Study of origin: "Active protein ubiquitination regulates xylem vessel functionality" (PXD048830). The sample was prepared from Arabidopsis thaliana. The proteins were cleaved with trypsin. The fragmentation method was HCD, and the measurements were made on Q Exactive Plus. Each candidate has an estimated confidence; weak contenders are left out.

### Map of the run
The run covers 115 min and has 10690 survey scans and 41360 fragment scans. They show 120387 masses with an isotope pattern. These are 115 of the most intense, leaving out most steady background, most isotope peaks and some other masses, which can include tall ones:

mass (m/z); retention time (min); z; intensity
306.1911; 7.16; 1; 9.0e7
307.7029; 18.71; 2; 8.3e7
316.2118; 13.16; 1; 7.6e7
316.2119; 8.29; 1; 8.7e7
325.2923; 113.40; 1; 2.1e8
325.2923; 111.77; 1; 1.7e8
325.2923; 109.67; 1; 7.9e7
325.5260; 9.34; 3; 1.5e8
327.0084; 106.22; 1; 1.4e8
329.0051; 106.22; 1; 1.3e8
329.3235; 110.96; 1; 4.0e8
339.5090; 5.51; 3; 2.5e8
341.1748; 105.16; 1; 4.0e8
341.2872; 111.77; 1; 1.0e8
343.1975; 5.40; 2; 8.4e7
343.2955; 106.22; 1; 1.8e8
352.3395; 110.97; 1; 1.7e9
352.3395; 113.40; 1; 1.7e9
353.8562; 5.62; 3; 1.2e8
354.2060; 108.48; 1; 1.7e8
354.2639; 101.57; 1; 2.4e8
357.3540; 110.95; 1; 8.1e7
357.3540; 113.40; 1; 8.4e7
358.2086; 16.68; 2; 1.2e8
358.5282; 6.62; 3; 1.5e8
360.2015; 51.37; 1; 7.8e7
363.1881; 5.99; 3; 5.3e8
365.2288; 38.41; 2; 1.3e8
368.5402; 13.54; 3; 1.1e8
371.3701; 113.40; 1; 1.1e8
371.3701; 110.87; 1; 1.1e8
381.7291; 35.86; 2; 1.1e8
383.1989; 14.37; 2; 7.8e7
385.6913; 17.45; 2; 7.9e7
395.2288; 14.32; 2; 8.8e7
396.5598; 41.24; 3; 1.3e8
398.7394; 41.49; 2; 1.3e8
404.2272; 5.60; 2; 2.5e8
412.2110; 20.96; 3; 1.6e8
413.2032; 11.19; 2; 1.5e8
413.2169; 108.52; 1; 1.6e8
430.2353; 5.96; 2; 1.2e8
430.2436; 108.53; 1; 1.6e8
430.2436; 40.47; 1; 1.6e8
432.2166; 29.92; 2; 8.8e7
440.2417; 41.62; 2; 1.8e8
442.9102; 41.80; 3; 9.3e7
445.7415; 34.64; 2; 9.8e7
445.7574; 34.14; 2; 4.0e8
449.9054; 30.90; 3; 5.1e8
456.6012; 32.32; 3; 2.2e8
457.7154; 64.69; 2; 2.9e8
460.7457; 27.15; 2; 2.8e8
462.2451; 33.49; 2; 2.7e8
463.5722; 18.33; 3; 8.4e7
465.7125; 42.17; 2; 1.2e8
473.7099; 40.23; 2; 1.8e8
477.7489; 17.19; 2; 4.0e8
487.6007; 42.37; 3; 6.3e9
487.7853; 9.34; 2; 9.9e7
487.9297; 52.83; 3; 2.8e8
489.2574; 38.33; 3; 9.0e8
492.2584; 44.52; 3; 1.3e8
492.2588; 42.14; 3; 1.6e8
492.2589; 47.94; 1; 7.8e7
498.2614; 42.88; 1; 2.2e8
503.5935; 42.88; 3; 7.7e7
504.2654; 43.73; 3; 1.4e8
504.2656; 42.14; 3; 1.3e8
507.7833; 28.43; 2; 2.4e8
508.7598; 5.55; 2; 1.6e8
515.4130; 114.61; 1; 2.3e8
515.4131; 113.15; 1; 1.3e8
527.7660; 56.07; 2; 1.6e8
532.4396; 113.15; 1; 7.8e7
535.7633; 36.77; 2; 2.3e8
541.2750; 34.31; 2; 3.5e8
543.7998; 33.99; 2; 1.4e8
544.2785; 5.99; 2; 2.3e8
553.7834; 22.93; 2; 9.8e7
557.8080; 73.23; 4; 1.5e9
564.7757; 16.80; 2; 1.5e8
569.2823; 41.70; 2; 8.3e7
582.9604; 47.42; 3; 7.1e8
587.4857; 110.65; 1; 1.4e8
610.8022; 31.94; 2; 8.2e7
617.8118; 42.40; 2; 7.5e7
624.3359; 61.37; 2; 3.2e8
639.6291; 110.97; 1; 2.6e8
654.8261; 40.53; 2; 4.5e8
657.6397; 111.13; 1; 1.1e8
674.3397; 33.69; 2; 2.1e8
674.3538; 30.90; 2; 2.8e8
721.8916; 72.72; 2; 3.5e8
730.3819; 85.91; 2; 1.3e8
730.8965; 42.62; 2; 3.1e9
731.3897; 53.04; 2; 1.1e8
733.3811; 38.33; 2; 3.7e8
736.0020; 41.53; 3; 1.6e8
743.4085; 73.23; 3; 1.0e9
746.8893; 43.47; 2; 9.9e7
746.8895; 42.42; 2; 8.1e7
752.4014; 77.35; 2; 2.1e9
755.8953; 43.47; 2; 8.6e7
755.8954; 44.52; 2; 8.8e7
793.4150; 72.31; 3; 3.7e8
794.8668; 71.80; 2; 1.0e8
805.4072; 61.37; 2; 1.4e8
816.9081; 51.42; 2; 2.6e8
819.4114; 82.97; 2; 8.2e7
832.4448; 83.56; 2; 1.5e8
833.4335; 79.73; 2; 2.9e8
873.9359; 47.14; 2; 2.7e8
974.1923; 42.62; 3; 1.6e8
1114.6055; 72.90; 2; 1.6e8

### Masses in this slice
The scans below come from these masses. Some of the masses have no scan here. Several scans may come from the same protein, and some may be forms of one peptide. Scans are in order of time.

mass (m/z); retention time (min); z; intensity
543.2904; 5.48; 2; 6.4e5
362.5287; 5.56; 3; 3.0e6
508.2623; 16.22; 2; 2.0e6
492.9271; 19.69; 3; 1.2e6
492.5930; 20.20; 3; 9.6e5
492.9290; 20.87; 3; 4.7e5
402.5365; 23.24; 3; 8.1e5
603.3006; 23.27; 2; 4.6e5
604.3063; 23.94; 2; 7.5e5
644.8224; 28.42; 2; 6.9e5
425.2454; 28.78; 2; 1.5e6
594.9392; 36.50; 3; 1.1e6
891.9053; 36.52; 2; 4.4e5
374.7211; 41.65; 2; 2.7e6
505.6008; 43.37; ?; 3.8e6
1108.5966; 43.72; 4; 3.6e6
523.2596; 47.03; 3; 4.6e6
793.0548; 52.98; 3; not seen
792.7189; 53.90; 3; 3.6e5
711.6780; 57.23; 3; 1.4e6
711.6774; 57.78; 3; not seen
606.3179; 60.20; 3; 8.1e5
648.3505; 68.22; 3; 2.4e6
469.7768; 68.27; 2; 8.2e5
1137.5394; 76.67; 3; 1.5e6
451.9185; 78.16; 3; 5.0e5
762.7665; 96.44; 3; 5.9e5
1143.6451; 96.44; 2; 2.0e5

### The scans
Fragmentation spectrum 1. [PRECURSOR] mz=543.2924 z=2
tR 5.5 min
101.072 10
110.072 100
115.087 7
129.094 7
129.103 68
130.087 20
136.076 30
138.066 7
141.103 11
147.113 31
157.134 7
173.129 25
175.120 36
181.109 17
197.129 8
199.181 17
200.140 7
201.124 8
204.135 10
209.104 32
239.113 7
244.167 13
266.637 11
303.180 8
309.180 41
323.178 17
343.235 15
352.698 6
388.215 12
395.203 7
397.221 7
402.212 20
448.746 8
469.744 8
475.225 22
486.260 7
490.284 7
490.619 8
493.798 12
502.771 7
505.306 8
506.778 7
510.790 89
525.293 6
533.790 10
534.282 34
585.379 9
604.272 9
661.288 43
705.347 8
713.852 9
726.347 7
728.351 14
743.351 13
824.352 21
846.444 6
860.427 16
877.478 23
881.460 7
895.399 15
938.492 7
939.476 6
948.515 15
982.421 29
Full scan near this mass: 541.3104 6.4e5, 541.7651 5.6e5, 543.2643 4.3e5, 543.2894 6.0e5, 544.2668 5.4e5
Proposed peptide: HAYEK(+114.04)PVK
P(correct): 0.98
Protein: Ubiquitin C-terminal hydrolase 12 (UBP12, Q9FPT1) (or a close relative)
What each peak is: imm H (110.072), y1-18 (129.103), y1-17 (130.087), imm Y (136.076), y1 (147.113), a2 (181.109), b2 (209.104), y3 (343.235), precursor-18(2+) (534.282), y4 (585.379), b5 (743.351), y6 (877.478), b7 (939.476), y7 (948.515)

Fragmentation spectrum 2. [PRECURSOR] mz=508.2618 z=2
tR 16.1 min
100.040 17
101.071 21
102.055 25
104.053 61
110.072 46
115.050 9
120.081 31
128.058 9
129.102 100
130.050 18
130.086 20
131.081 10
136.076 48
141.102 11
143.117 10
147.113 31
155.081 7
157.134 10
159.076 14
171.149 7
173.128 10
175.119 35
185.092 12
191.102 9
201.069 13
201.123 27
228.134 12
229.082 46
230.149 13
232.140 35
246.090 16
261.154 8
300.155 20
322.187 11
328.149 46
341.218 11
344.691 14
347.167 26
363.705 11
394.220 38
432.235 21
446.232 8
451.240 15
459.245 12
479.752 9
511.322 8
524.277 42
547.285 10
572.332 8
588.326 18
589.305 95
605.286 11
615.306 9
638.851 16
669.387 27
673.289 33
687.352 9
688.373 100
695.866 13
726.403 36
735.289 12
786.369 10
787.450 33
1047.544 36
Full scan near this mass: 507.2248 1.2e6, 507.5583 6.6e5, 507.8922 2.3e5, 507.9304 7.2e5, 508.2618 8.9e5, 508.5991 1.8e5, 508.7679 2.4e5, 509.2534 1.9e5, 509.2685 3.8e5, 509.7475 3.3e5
Proposed peptide: (+42.01)-GEVVK(+114.04)DGR
P(correct): 0.99
Protein: Acireductone dioxygenase 3 (ARD3, Q8W108)
What each peak is: b1 (100.040), imm E (102.055), y1 (175.119), b2 (229.082), y2 (232.140), a3 (300.155), b3 (328.149), y5(2+) (344.691), y3 (347.167), y6(2+) (394.220), y4 (589.305), y5 (688.373)

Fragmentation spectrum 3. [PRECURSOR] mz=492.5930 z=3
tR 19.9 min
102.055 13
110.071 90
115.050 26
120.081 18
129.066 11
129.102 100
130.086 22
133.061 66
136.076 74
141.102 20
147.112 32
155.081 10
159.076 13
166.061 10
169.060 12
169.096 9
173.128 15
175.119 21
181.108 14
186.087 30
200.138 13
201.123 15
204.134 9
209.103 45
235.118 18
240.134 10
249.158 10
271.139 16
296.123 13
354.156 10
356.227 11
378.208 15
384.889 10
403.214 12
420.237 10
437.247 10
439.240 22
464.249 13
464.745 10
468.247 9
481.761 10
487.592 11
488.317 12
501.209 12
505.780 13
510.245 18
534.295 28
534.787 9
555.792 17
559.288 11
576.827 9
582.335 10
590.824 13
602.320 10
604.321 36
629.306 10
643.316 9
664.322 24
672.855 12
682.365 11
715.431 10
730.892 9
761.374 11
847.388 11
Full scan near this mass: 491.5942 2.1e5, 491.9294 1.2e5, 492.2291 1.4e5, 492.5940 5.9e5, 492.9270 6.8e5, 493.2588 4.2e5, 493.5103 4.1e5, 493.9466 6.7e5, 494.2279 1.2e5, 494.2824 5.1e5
Proposed peptide: HAYEKPVK(+114.04)IYN
P(correct): 0.80
Protein: Ubiquitin C-terminal hydrolase 12 (UBP12, Q9FPT1) (or a close relative), if the peptide is right
What each peak is: imm E (102.055), imm H (110.071), y1-18 (115.050), y1 (133.061), imm Y (136.076), a2 (181.108), b2 (209.103), y2 (296.123), b3-18 (354.156), b4 (501.209), b8(2+) (534.295), b9(2+) (590.824), b5 (629.306)

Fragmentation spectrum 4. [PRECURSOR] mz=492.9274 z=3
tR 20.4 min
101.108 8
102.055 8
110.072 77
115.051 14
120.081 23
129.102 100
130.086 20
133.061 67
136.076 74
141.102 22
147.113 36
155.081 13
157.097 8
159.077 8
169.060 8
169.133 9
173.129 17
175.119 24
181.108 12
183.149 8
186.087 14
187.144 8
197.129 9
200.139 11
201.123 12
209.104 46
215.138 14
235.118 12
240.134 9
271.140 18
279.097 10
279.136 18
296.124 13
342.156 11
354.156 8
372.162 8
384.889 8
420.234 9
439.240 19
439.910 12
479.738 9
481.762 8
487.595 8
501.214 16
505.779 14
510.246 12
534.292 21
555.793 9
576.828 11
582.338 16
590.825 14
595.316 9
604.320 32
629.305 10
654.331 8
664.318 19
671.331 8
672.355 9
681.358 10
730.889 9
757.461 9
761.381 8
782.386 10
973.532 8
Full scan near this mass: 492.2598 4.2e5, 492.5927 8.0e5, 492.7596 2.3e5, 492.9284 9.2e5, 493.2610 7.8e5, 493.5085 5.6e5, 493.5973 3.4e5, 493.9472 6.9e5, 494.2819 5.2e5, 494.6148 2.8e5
Proposed peptide: HAYEKPVK(+114.04)IYN via the M+1 peak
P(correct): 0.99
Protein: Ubiquitin C-terminal hydrolase 12 (UBP12, Q9FPT1) (or a close relative)
What each peak is: imm K (101.108), imm E (102.055), imm H (110.072), y1-18 (115.051), y1 (133.061), imm Y (136.076), a2 (181.108), b2 (209.104), y2-17 (279.097), y2 (296.124), b3-18 (354.156), b3 (372.162), b4 (501.214), b8(2+) (534.292), b9(2+) (590.825), b5 (629.305), b10(2+) (672.355)

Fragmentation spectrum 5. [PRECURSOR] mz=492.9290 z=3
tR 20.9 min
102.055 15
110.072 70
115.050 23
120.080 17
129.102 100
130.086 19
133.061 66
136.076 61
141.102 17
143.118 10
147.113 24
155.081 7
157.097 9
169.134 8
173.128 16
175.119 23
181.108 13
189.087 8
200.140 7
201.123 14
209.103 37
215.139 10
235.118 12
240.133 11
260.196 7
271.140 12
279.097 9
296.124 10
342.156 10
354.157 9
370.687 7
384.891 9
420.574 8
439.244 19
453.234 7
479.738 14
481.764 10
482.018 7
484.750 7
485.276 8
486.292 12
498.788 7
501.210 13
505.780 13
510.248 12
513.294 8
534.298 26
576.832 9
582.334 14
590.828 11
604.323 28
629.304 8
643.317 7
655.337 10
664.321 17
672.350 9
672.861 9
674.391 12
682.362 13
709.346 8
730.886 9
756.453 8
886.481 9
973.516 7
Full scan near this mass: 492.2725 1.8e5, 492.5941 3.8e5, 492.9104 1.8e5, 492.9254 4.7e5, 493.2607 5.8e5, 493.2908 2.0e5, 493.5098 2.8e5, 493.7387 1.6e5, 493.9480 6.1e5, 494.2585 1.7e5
Proposed peptide: HAYEKPVK(+114.04)IYN via the M+1 peak
P(correct): 0.98
Protein: Ubiquitin C-terminal hydrolase 12 (UBP12, Q9FPT1) (or a close relative)
What each peak is: imm E (102.055), imm H (110.072), y1-18 (115.050), y1 (133.061), imm Y (136.076), a2 (181.108), b2 (209.103), y2-17 (279.097), y2 (296.124), b3-18 (354.157), b4 (501.210), b9(2+) (590.828), b5 (629.304)

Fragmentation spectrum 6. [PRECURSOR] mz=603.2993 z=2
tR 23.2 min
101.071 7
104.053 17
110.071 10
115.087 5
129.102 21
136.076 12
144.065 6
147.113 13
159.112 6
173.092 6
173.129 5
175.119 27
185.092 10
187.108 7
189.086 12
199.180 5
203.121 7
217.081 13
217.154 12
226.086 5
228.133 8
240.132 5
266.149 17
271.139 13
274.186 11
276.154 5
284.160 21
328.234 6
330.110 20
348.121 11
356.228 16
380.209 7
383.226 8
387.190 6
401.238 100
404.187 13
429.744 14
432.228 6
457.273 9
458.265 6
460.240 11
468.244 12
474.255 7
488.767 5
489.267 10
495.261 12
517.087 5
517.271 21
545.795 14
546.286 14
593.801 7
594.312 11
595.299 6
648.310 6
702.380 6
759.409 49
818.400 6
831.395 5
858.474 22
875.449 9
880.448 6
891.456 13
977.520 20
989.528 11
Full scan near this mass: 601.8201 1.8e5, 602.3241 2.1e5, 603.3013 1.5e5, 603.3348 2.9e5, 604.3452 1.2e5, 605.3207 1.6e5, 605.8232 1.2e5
Proposed peptide: DTMVK(+114.04)INDR
P(correct): 0.99
Protein: Ubiquitin C-terminal hydrolase 12 (UBP12, Q9FPT1) (or a close relative)
What each peak is: imm M (104.053), y1 (175.119), a2 (189.086), b2 (217.081), b3-18 (330.110), b3 (348.121), y5(2+) (380.209), y3 (404.187), y6(2+) (429.744), y7(2+) (495.261), y4 (517.271), y8(2+) (545.795), y5 (759.409), y6 (858.474), y7 (989.528)

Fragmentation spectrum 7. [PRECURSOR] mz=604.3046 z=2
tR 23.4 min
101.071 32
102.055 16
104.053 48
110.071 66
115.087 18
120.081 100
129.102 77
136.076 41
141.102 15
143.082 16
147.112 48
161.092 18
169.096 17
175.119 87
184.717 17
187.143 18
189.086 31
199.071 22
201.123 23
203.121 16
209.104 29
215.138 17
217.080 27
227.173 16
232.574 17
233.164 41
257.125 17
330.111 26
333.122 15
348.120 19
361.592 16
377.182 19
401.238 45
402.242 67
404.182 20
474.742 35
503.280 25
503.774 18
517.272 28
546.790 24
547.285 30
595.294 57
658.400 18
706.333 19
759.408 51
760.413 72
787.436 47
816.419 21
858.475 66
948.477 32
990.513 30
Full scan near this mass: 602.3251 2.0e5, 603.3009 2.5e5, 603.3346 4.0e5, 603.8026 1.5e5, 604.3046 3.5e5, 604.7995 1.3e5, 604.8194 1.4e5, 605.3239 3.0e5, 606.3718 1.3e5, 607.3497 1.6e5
Proposed peptide: DTMVK(+114.04)INDR via the M+2 peak
P(correct): 0.99
Protein: Ubiquitin C-terminal hydrolase 12 (UBP12, Q9FPT1) (or a close relative)
What each peak is: imm M (104.053), y1 (175.119), a2 (189.086), b2-18 (199.071), b2 (217.080), b3-18 (330.111), b3 (348.120), y3 (404.182), y4 (517.272), y5 (759.408), y5 isotope (760.413), y6 (858.475)

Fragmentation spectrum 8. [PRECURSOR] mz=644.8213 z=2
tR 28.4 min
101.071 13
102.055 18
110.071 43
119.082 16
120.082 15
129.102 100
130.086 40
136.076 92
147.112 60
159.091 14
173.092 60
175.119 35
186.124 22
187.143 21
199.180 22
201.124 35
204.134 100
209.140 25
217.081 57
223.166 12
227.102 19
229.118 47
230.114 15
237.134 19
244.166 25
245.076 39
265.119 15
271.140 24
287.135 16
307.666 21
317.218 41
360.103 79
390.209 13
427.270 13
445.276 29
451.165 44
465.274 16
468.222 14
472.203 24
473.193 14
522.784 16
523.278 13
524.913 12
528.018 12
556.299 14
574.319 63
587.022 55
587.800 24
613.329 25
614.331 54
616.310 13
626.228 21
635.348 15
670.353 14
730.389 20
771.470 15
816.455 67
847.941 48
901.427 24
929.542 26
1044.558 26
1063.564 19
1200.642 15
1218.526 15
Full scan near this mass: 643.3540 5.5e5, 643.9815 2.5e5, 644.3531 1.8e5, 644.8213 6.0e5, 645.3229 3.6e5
Proposed peptide: DEDLK(+114.04)EQIGK
P(correct): 0.99
Protein: Ubiquitin C-terminal hydrolase 12 (UBP12, Q9FPT1)
What each peak is: imm Q (101.071), imm E (102.055), y1-18 (129.102), y1-17 (130.086), y1 (147.112), y2-18 (186.124), y2 (204.134), a2 (217.081), b2 (245.076), y3 (317.218), b3 (360.103), y4 (445.276), y7(2+) (465.274), b4 (473.193), y8(2+) (522.784), y5 (574.319), LK(+114.04)EQ internal (613.329), y6 (816.455), y7 (929.542), y8 (1044.558)

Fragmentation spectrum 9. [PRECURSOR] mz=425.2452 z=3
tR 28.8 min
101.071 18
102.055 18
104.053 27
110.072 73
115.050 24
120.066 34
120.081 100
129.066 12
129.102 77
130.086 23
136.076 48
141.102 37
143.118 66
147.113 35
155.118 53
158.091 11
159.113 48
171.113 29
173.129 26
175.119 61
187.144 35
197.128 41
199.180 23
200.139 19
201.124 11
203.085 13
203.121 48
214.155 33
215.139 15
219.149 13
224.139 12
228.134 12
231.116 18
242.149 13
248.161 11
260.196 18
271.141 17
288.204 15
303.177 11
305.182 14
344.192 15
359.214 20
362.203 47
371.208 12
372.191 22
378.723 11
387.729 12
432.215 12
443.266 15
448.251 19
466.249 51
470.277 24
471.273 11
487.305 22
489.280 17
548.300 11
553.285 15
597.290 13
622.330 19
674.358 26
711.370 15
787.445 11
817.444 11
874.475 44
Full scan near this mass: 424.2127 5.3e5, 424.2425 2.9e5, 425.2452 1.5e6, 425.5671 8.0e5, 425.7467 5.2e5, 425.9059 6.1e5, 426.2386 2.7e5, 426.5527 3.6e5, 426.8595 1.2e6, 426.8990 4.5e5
Proposed peptide: AAVVGGNVLTSQR via the M+2 peak
P(correct): 0.60
Protein: 5-oxoprolinase 1 (OXP1, Q9FIZ7), if the peptide is right
What each peak is: imm Q (101.071), y1-17 (158.091), y1 (175.119), a3 (214.155), b3-18 (224.139), b3 (242.149), y2 (303.177), y10(3+) (344.192), y9(2+) (466.249), y7 (817.444), y8 (874.475)

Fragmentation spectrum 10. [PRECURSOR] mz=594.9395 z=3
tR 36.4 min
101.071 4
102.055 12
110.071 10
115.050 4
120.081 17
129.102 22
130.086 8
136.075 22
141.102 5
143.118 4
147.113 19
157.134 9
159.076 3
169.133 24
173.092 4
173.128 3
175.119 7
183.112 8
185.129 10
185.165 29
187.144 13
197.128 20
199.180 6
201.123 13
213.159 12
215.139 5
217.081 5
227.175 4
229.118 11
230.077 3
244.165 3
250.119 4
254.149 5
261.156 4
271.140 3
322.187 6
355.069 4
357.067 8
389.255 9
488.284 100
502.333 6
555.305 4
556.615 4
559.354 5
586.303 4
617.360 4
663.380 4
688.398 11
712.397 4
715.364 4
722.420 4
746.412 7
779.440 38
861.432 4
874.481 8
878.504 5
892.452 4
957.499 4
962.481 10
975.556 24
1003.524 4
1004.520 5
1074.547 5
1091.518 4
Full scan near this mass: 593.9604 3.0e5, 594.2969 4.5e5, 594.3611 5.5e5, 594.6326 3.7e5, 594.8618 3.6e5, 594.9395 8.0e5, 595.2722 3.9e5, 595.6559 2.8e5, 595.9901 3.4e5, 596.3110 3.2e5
Proposed peptide: LDADNYETDEDLK(+114.04)K
P(correct): 0.99
Protein: Acireductone dioxygenase 3 (ARD3, Q8W108) (or a close relative)
What each peak is: imm E (102.055), y1-18 (129.102), y1-17 (130.086), imm Y (136.075), y1 (147.113), a2 (201.123), b2 (229.118), y2 (389.255), y3 (502.333), y4 (617.360), y5 (746.412), y6 (861.432), y7 (962.481), y8 (1091.518)

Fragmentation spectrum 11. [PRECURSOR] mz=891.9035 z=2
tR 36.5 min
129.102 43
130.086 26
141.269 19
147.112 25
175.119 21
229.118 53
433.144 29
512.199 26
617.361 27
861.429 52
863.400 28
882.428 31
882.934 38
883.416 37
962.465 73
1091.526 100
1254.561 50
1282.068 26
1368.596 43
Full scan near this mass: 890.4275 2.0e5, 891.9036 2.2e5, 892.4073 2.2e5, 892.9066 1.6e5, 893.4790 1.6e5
Same neutral mass as scan 10, at another charge and at about the same time. Shared peaks include that scan's b2, y1, y4, y6, y7 and y8.
Proposed peptide: LDADNYETDEDLK(+114.04)K
P(correct): 0.99
Protein: Acireductone dioxygenase 3 (ARD3, Q8W108) (or a close relative)
What each peak is: y1-18 (129.102), y1-17 (130.086), y1 (147.112), b2 (229.118), b5-17 (512.199), y4 (617.361), y6 (861.429), y7 (962.465), y8 (1091.526), y9 (1254.561)

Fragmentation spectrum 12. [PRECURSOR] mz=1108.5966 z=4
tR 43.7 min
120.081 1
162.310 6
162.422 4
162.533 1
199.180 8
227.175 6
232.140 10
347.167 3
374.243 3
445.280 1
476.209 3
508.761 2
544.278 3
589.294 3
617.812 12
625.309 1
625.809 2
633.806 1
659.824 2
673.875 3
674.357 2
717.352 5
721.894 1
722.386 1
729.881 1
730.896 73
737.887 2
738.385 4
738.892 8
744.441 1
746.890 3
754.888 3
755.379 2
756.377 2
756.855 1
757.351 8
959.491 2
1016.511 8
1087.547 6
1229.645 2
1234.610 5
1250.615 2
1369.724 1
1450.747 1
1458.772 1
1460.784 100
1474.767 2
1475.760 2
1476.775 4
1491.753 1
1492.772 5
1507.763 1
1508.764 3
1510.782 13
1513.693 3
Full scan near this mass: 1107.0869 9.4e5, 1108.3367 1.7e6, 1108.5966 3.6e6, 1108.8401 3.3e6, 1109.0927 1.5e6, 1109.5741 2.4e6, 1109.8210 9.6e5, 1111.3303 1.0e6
Proposed peptide: unknown

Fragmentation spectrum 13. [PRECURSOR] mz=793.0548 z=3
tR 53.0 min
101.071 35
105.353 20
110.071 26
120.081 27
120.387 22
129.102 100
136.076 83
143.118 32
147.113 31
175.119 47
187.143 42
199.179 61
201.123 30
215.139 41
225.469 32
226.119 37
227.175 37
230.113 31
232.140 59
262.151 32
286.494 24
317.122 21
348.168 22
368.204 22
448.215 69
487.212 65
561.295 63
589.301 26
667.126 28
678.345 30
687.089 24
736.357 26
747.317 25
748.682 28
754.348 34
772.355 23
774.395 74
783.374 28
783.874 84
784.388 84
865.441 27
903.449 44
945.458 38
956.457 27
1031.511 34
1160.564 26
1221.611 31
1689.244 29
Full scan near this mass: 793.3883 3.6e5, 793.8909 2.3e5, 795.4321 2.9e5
Proposed peptide: DKGADPYDLK(+114.04)QQENVLGESR via the M+1 peak
P(correct): 0.90
Protein: Tubulin-folding cofactor A (TFCA, O04350)
What each peak is: imm Q (101.071), imm Y (136.076), y1 (175.119), b2-18 (226.119), y2 (262.151), y4 (448.215), b5 (487.212), y5 (561.295), b7 (747.317), y8 (903.449), y15(2+) (945.458), b16-17(2+) (956.457), y9 (1031.511)

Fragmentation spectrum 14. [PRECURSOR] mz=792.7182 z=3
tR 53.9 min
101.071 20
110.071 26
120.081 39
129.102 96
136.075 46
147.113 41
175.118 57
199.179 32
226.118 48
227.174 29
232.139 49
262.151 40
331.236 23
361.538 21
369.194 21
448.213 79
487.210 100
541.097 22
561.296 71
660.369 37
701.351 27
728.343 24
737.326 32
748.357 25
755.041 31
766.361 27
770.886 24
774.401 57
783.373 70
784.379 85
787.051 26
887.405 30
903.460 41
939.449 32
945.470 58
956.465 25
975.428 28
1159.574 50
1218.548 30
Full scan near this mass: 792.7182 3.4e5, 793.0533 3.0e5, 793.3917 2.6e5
Proposed peptide: DKGADPYDLK(+114.04)QQENVLGESR
P(correct): 0.99
Protein: Tubulin-folding cofactor A (TFCA, O04350)
What each peak is: imm Q (101.071), imm Y (136.075), y1 (175.118), b2-18 (226.118), y2 (262.151), y4 (448.213), b5 (487.210), y5 (561.296), y6 (660.369), y11(2+) (701.351), b12-18(2+) (728.343), y7 (774.401), precursor-17(3+) (787.051), y8 (903.460), y15(2+) (945.470), b16-17(2+) (956.465), b9 (975.428), y10 (1159.574)

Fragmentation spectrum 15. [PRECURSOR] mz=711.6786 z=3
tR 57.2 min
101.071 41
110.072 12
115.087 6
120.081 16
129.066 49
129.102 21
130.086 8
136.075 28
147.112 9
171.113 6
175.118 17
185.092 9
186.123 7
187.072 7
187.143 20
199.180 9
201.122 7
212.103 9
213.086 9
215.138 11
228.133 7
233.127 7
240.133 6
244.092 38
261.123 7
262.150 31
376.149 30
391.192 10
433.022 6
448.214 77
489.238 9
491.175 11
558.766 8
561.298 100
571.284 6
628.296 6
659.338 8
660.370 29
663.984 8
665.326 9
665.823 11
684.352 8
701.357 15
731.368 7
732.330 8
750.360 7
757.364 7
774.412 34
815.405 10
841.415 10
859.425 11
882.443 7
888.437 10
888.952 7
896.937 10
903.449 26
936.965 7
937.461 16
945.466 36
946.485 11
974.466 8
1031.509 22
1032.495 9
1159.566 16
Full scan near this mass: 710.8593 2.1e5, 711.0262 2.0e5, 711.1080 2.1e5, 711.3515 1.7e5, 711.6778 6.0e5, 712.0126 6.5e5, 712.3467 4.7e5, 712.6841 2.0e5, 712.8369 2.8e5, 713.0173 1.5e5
Compared with scan 14, this peptide measures about 243.12 Da lighter. Shared peaks include scan 14's y4, y5, y6, y7, y8, y10, y11(2+) and y15(2+). Shifted by that mass: scan 14's b5 to 244.092 (b3 here).
Proposed peptide: GADPYDLK(+114.04)QQENVLGESR
P(correct): 0.99
Protein: Tubulin-folding cofactor A (TFCA, O04350)
What each peak is: a2 (101.071), b2 (129.066), imm Y (136.075), LG internal (171.113), y1 (175.118), DP-28 internal (185.092), AD internal (187.072), DP internal (213.086), PY-28 internal (233.127), b3 (244.092), PY internal (261.123), y2 (262.150), DPY internal (376.149), y3 (391.192), y4 (448.214), DPYD internal (491.175), y5 (561.298), y10-18(2+) (571.284), y6 (660.370), y11(2+) (701.357), PYDLK(+114.04) internal (731.368), y7 (774.412), y13(2+) (815.405), PYDLK(+114.04)Q internal (859.425), y14-17(2+) (888.437), y14(2+) (896.937), y8 (903.449), y15-17(2+) (936.965), y15-17(2+) isotope (937.461), y15(2+) (945.466), b8 (974.466), y9 (1031.509), y10 (1159.566)

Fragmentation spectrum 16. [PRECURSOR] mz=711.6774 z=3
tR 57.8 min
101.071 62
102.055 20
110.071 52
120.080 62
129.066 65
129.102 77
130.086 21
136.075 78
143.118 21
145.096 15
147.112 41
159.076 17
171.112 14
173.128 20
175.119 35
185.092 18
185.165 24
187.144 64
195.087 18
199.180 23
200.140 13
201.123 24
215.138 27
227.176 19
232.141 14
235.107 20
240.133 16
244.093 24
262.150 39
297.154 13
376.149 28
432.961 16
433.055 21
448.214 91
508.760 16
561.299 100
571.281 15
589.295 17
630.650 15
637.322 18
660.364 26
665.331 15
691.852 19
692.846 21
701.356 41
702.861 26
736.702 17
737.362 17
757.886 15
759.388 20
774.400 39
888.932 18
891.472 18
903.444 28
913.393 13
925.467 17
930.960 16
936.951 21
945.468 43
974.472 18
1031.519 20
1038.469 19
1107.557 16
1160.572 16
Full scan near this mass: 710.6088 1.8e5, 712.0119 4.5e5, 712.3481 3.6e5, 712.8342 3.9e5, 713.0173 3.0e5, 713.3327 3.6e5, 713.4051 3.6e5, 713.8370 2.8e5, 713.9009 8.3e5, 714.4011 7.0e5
The same precursor as scan 15. Recurring here: that scan's y4, y5, y6, y7, y8, y9, y11(2+) and y15(2+).
Proposed peptide: GADPYDLK(+114.04)QQENVLGESR
P(correct): 0.99
Protein: Tubulin-folding cofactor A (TFCA, O04350)
What each peak is: a2 (101.071), imm E (102.055), b2 (129.066), imm Y (136.075), LG-28 internal (143.118), LG internal (171.112), y1 (175.119), b3 (244.093), y2 (262.150), DPY internal (376.149), y4 (448.214), y5 (561.299), y10-18(2+) (571.281), y15(3+) (630.650), y6 (660.364), y11-17(2+) (692.846), y11(2+) (701.356), y12(2+) (757.886), y7 (774.400), y8 (903.444), y15-17(2+) (936.951), y15(2+) (945.468), y9 (1031.519)

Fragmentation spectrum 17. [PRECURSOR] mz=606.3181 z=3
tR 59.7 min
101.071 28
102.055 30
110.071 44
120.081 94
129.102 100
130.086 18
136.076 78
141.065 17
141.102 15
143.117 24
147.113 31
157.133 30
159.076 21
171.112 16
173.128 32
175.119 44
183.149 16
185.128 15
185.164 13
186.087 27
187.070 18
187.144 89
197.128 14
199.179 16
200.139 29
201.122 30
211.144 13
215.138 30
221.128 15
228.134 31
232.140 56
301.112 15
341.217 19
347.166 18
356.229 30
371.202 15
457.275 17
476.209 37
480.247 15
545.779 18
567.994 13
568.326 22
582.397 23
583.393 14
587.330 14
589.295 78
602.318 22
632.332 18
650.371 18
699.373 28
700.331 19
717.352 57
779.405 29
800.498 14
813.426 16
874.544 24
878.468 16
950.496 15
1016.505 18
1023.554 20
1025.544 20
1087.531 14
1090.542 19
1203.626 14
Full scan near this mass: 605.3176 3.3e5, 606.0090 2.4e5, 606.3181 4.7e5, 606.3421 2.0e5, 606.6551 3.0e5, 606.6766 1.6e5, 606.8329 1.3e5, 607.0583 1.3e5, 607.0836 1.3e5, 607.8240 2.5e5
Proposed peptide: GENLTVLTDK(+114.04)TENLR
P(correct): 0.90
Protein: Vesicle-associated membrane protein 724 (VAMP724, O23429)
What each peak is: imm E (102.055), a2 (159.076), y1 (175.119), b2 (187.070), b3 (301.112), y8(2+) (545.779), y9(2+) (602.318), y5 (632.332), y8 (1090.542), y9 (1203.626)

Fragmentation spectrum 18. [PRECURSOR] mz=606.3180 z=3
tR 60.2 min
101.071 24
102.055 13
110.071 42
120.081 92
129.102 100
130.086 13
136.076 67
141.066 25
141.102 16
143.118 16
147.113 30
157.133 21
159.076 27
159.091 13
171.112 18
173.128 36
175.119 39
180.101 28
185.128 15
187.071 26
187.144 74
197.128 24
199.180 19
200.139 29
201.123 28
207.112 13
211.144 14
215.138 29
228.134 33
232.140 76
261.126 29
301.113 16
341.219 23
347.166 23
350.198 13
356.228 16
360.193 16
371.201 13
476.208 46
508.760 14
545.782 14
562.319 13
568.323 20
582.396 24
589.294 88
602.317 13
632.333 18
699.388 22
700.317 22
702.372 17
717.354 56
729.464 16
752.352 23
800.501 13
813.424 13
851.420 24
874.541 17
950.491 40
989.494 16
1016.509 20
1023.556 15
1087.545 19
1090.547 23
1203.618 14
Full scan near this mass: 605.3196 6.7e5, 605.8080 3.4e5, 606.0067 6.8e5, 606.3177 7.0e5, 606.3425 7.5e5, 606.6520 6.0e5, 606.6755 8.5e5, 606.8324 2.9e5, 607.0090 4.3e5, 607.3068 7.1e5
The same precursor as scan 17. Shared peaks include that scan's b2, b3, y1, y5, y8, y8(2+), y9 and y9(2+).
Proposed peptide: GENLTVLTDK(+114.04)TENLR
P(correct): 0.90
Protein: Vesicle-associated membrane protein 724 (VAMP724, O23429)
What each peak is: imm E (102.055), a2 (159.076), y1 (175.119), b2 (187.071), b3 (301.113), y8(2+) (545.782), y9(2+) (602.317), y5 (632.333), y11(2+) (702.372), y7 (989.494), y8 (1090.547), y9 (1203.618)

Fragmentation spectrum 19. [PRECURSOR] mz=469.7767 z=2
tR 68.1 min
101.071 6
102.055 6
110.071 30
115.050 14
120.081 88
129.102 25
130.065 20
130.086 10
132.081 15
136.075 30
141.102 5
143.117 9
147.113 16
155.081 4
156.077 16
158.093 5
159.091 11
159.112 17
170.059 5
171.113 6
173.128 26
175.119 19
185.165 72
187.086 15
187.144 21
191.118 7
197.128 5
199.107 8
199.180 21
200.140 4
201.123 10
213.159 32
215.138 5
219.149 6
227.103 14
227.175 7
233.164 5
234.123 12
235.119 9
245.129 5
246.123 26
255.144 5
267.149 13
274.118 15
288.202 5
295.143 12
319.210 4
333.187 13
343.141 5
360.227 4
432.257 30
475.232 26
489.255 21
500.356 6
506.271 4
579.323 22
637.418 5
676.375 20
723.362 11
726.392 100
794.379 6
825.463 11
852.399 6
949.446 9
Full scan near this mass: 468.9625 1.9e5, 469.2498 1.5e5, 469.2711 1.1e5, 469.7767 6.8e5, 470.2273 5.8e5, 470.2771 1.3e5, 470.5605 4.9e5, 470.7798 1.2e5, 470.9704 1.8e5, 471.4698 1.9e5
Proposed peptide: LVFFVASR
P(correct): 0.99
Protein: 5-oxoprolinase 1 (OXP1, Q9FIZ7)
What each peak is: imm F (120.081), y1-17 (158.093), y1 (175.119), a2 (185.165), b2 (213.159), y3 (333.187), b3 (360.227), y4 (432.257), y5 (579.323), y6 (726.392), y7 (825.463)

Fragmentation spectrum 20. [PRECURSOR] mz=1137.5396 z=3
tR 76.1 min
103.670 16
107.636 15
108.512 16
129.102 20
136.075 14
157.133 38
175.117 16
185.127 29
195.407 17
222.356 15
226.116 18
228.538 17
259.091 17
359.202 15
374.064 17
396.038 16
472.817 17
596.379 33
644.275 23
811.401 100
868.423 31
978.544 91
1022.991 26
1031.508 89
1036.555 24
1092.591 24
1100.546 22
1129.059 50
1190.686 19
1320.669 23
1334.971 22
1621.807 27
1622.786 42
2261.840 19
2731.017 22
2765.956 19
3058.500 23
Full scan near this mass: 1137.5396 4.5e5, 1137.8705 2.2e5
Proposed peptide: ALEEQYGGEEELPQTNPGFNNNPPFKFTK(+114.04) via the M+1 peak
P(correct): 0.45
Other candidates: ALEEQYGGEEELPQTNPGFNNNPPFK(+114.04)FTK via the M+1 peak (prob. 0.40)
Too few site-determining ions to place the modification firmly.
Protein: Ubiquitin C-terminal hydrolase 12 (UBP12, Q9FPT1)
What each peak is (top candidate): imm Y (136.075), a2 (157.133), b2 (185.127), PQ internal (226.116), EE internal (259.091), PGFNNN internal (644.275), y13(2+) (811.401), y14(2+) (868.423), y7 (978.544), y17-17(2+) (1022.991), y17(2+) (1031.508), y8 (1092.591), y10 (1320.669), y13 (1621.807)

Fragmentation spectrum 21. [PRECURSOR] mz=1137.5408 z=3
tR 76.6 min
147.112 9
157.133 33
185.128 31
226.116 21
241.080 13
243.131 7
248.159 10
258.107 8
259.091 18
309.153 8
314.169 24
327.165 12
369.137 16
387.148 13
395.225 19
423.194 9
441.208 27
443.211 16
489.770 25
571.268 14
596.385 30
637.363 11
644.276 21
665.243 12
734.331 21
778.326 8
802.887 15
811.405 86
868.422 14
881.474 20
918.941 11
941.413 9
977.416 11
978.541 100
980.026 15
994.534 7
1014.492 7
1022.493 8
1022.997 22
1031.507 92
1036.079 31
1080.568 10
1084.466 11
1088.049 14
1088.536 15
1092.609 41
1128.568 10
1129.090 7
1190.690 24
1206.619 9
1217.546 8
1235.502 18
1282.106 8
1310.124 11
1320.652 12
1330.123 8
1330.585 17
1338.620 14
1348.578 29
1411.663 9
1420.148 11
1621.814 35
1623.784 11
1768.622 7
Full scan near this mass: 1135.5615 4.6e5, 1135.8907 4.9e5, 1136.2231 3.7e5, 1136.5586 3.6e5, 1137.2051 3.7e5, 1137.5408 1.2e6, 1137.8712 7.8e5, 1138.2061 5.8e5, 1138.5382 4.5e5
Proposed peptide: ALEEQYGGEEELPQTNPGFNNNPPFK(+114.04)FTK via the M+1 peak
P(correct): 0.99
Protein: Ubiquitin C-terminal hydrolase 12 (UBP12, Q9FPT1)
What each peak is: y1 (147.112), a2 (157.133), b2 (185.128), PQ internal (226.116), EE-18 internal (241.080), LE internal (243.131), y2 (248.159), EQ internal (258.107), EE internal (259.091), NPP internal (309.153), b3 (314.169), PQT internal (327.165), EEQ-18 internal (369.137), EEQ internal (387.148), y3 (395.225), NNPP internal (423.194), PQTN internal (441.208), b4 (443.211), y7(2+) (489.770), b5 (571.268), y4 (637.363), PGFNNN internal (644.276), b6 (734.331), y13-17(2+) (802.887), y13(2+) (811.405), y14(2+) (868.422), y6 (881.474), y15(2+) (918.941), b9 (977.416), y7 (978.541), y17-18(2+) (1022.493), y17-17(2+) (1022.997), y17(2+) (1031.507), y18(2+) (1088.049), y9 (1206.619), b11 (1235.502), y22(2+) (1310.124), y10 (1320.652), y23-17(2+) (1330.123), b12-18 (1330.585), y23(2+) (1338.620), b12 (1348.578), y24-17(2+) (1411.663), y24(2+) (1420.148), y13 (1621.814)

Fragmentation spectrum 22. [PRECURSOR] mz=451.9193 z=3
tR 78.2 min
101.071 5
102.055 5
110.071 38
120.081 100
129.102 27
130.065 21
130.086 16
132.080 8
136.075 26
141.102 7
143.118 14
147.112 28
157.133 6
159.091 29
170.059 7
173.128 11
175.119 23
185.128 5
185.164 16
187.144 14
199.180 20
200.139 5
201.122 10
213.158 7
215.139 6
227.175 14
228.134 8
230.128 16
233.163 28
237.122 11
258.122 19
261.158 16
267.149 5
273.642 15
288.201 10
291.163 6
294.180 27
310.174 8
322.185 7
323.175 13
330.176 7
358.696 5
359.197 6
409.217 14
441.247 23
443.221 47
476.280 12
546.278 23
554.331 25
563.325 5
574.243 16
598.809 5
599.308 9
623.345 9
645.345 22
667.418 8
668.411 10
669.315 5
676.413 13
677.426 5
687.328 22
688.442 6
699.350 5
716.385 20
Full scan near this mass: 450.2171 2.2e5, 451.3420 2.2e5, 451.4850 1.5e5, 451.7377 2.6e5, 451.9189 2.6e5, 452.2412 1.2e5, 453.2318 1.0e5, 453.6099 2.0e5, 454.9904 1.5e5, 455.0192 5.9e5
Proposed peptide: SK(+114.04)EDILLFFK
P(correct): 0.99
Protein: Ubiquitin C-terminal hydrolase 12 (UBP12, Q9FPT1)
What each peak is: imm E (102.055), imm F (120.081), y1-18 (129.102), y1-17 (130.086), y1 (147.112), y2 (294.180), b2 (330.176), y3 (441.247), y4 (554.331), b4 (574.243), y5 (667.418), b5-18 (669.315), b5 (687.328)

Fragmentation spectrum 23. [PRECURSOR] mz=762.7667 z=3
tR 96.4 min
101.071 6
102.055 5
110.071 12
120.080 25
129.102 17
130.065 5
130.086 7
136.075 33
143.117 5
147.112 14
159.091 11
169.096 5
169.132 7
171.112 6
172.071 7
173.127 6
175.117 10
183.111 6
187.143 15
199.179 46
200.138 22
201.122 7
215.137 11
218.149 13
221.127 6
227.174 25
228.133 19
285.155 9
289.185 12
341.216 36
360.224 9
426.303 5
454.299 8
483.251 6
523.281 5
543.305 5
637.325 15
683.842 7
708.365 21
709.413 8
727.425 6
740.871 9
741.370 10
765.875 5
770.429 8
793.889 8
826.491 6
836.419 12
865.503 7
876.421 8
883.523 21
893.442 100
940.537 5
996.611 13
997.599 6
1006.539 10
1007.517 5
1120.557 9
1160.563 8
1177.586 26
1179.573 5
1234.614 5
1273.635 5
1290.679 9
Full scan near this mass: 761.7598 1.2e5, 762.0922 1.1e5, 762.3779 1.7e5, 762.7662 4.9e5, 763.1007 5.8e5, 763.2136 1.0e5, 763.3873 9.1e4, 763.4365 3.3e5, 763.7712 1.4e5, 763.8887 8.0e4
Proposed peptide: IINISSVVGLIGNIGQANYAAAK
P(correct): 0.99
Protein: 3-oxoacyl-[acyl-carrier-protein] reductase, chloroplastic (At1g24360, P33207)
What each peak is: imm Q (101.071), y1-18 (129.102), y1-17 (130.086), imm Y (136.075), GL-28 internal (143.117), y1 (147.112), GL internal (171.112), GN internal (172.071), a2 (199.179), y2-18 (200.138), y2-17 (201.122), y2 (218.149), b2 (227.174), IN internal (228.133), IGN internal (285.155), y3 (289.185), b3 (341.216), y4 (360.224), a4 (426.303), b4 (454.299), y5 (523.281), y6 (637.325), y7 (708.365), b7-18 (709.413), b7 (727.425), b8 (826.491), y8 (836.419), b9-18 (865.503), y9-17 (876.421), b9 (883.523), y9 (893.442), b10 (996.611), y10 (1006.539), y11 (1120.557), y12-17 (1160.563), y12 (1177.586), y13-17 (1273.635), y13 (1290.679)

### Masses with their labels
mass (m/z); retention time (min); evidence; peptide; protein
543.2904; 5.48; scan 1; HAYEK(+114.04)PVK; UBP12 (or a close relative)
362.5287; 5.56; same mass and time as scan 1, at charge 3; HAYEK(+114.04)PVK; UBP12 (or a close relative)
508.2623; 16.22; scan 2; (+42.01)-GEVVK(+114.04)DGR; ARD3
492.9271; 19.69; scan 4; HAYEKPVK(+114.04)IYN via the M+1 peak; UBP12 (or a close relative)
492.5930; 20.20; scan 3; HAYEKPVK(+114.04)IYN (uncertain); UBP12 (or a close relative), if the peptide is right
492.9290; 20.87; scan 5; HAYEKPVK(+114.04)IYN via the M+1 peak; UBP12 (or a close relative)
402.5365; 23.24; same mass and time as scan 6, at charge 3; DTMVK(+114.04)INDR; UBP12 (or a close relative)
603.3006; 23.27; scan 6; DTMVK(+114.04)INDR; UBP12 (or a close relative)
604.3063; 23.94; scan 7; DTMVK(+114.04)INDR via the M+2 peak; UBP12 (or a close relative)
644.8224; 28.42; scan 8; DEDLK(+114.04)EQIGK; UBP12
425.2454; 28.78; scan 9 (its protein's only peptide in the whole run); AAVVGGNVLTSQR via the M+2 peak (uncertain); OXP1, if the peptide is right (rests on one peptide)
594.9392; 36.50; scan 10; LDADNYETDEDLK(+114.04)K; ARD3 (or a close relative)
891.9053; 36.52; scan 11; LDADNYETDEDLK(+114.04)K; ARD3 (or a close relative)
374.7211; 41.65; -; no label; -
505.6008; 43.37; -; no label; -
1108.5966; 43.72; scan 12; no label; -
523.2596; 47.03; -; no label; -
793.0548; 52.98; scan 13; DKGADPYDLK(+114.04)QQENVLGESR via the M+1 peak; TFCA
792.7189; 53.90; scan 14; DKGADPYDLK(+114.04)QQENVLGESR; TFCA
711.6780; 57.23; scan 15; GADPYDLK(+114.04)QQENVLGESR; TFCA
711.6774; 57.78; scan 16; GADPYDLK(+114.04)QQENVLGESR; TFCA
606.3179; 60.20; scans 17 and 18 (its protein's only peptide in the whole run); GENLTVLTDK(+114.04)TENLR; VAMP724 (rests on one peptide)
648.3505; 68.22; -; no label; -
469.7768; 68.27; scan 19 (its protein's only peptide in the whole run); LVFFVASR; OXP1 (rests on one peptide)
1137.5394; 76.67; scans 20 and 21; ALEEQYGGEEELPQTNPGFNNNPPFK(+114.04)FTK via the M+1 peak; UBP12
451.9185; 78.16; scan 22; SK(+114.04)EDILLFFK; UBP12
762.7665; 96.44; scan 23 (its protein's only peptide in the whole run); IINISSVVGLIGNIGQANYAAAK; At1g24360 (rests on one peptide)
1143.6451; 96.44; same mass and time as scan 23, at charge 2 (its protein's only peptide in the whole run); IINISSVVGLIGNIGQANYAAAK; At1g24360 (rests on one peptide)

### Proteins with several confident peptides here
- Scans 1, 4, 5, 6, 7, 8, 20, 21 and 22: 6 peptides of Ubiquitin C-terminal hydrolase 12 (UBP12, Q9FPT1). These scans cover residues 402-410, 484-512, 575-584, 688-697 and 1106-1116 of its 1116 residues. 3 of the peptides could also come from a close relative. Scan 3 may belong here too.
- Scans 2, 10 and 11: 2 peptides of Acireductone dioxygenase 3 (ARD3, Q8W108). These scans cover residues 2-9 and 52-65 of its 199 residues. 1 of the peptides could also come from a close relative.
- Scans 13, 14, 15 and 16: 2 peptides of Tubulin-folding cofactor A (TFCA, O04350). These scans cover residues 40-59 of its 113 residues.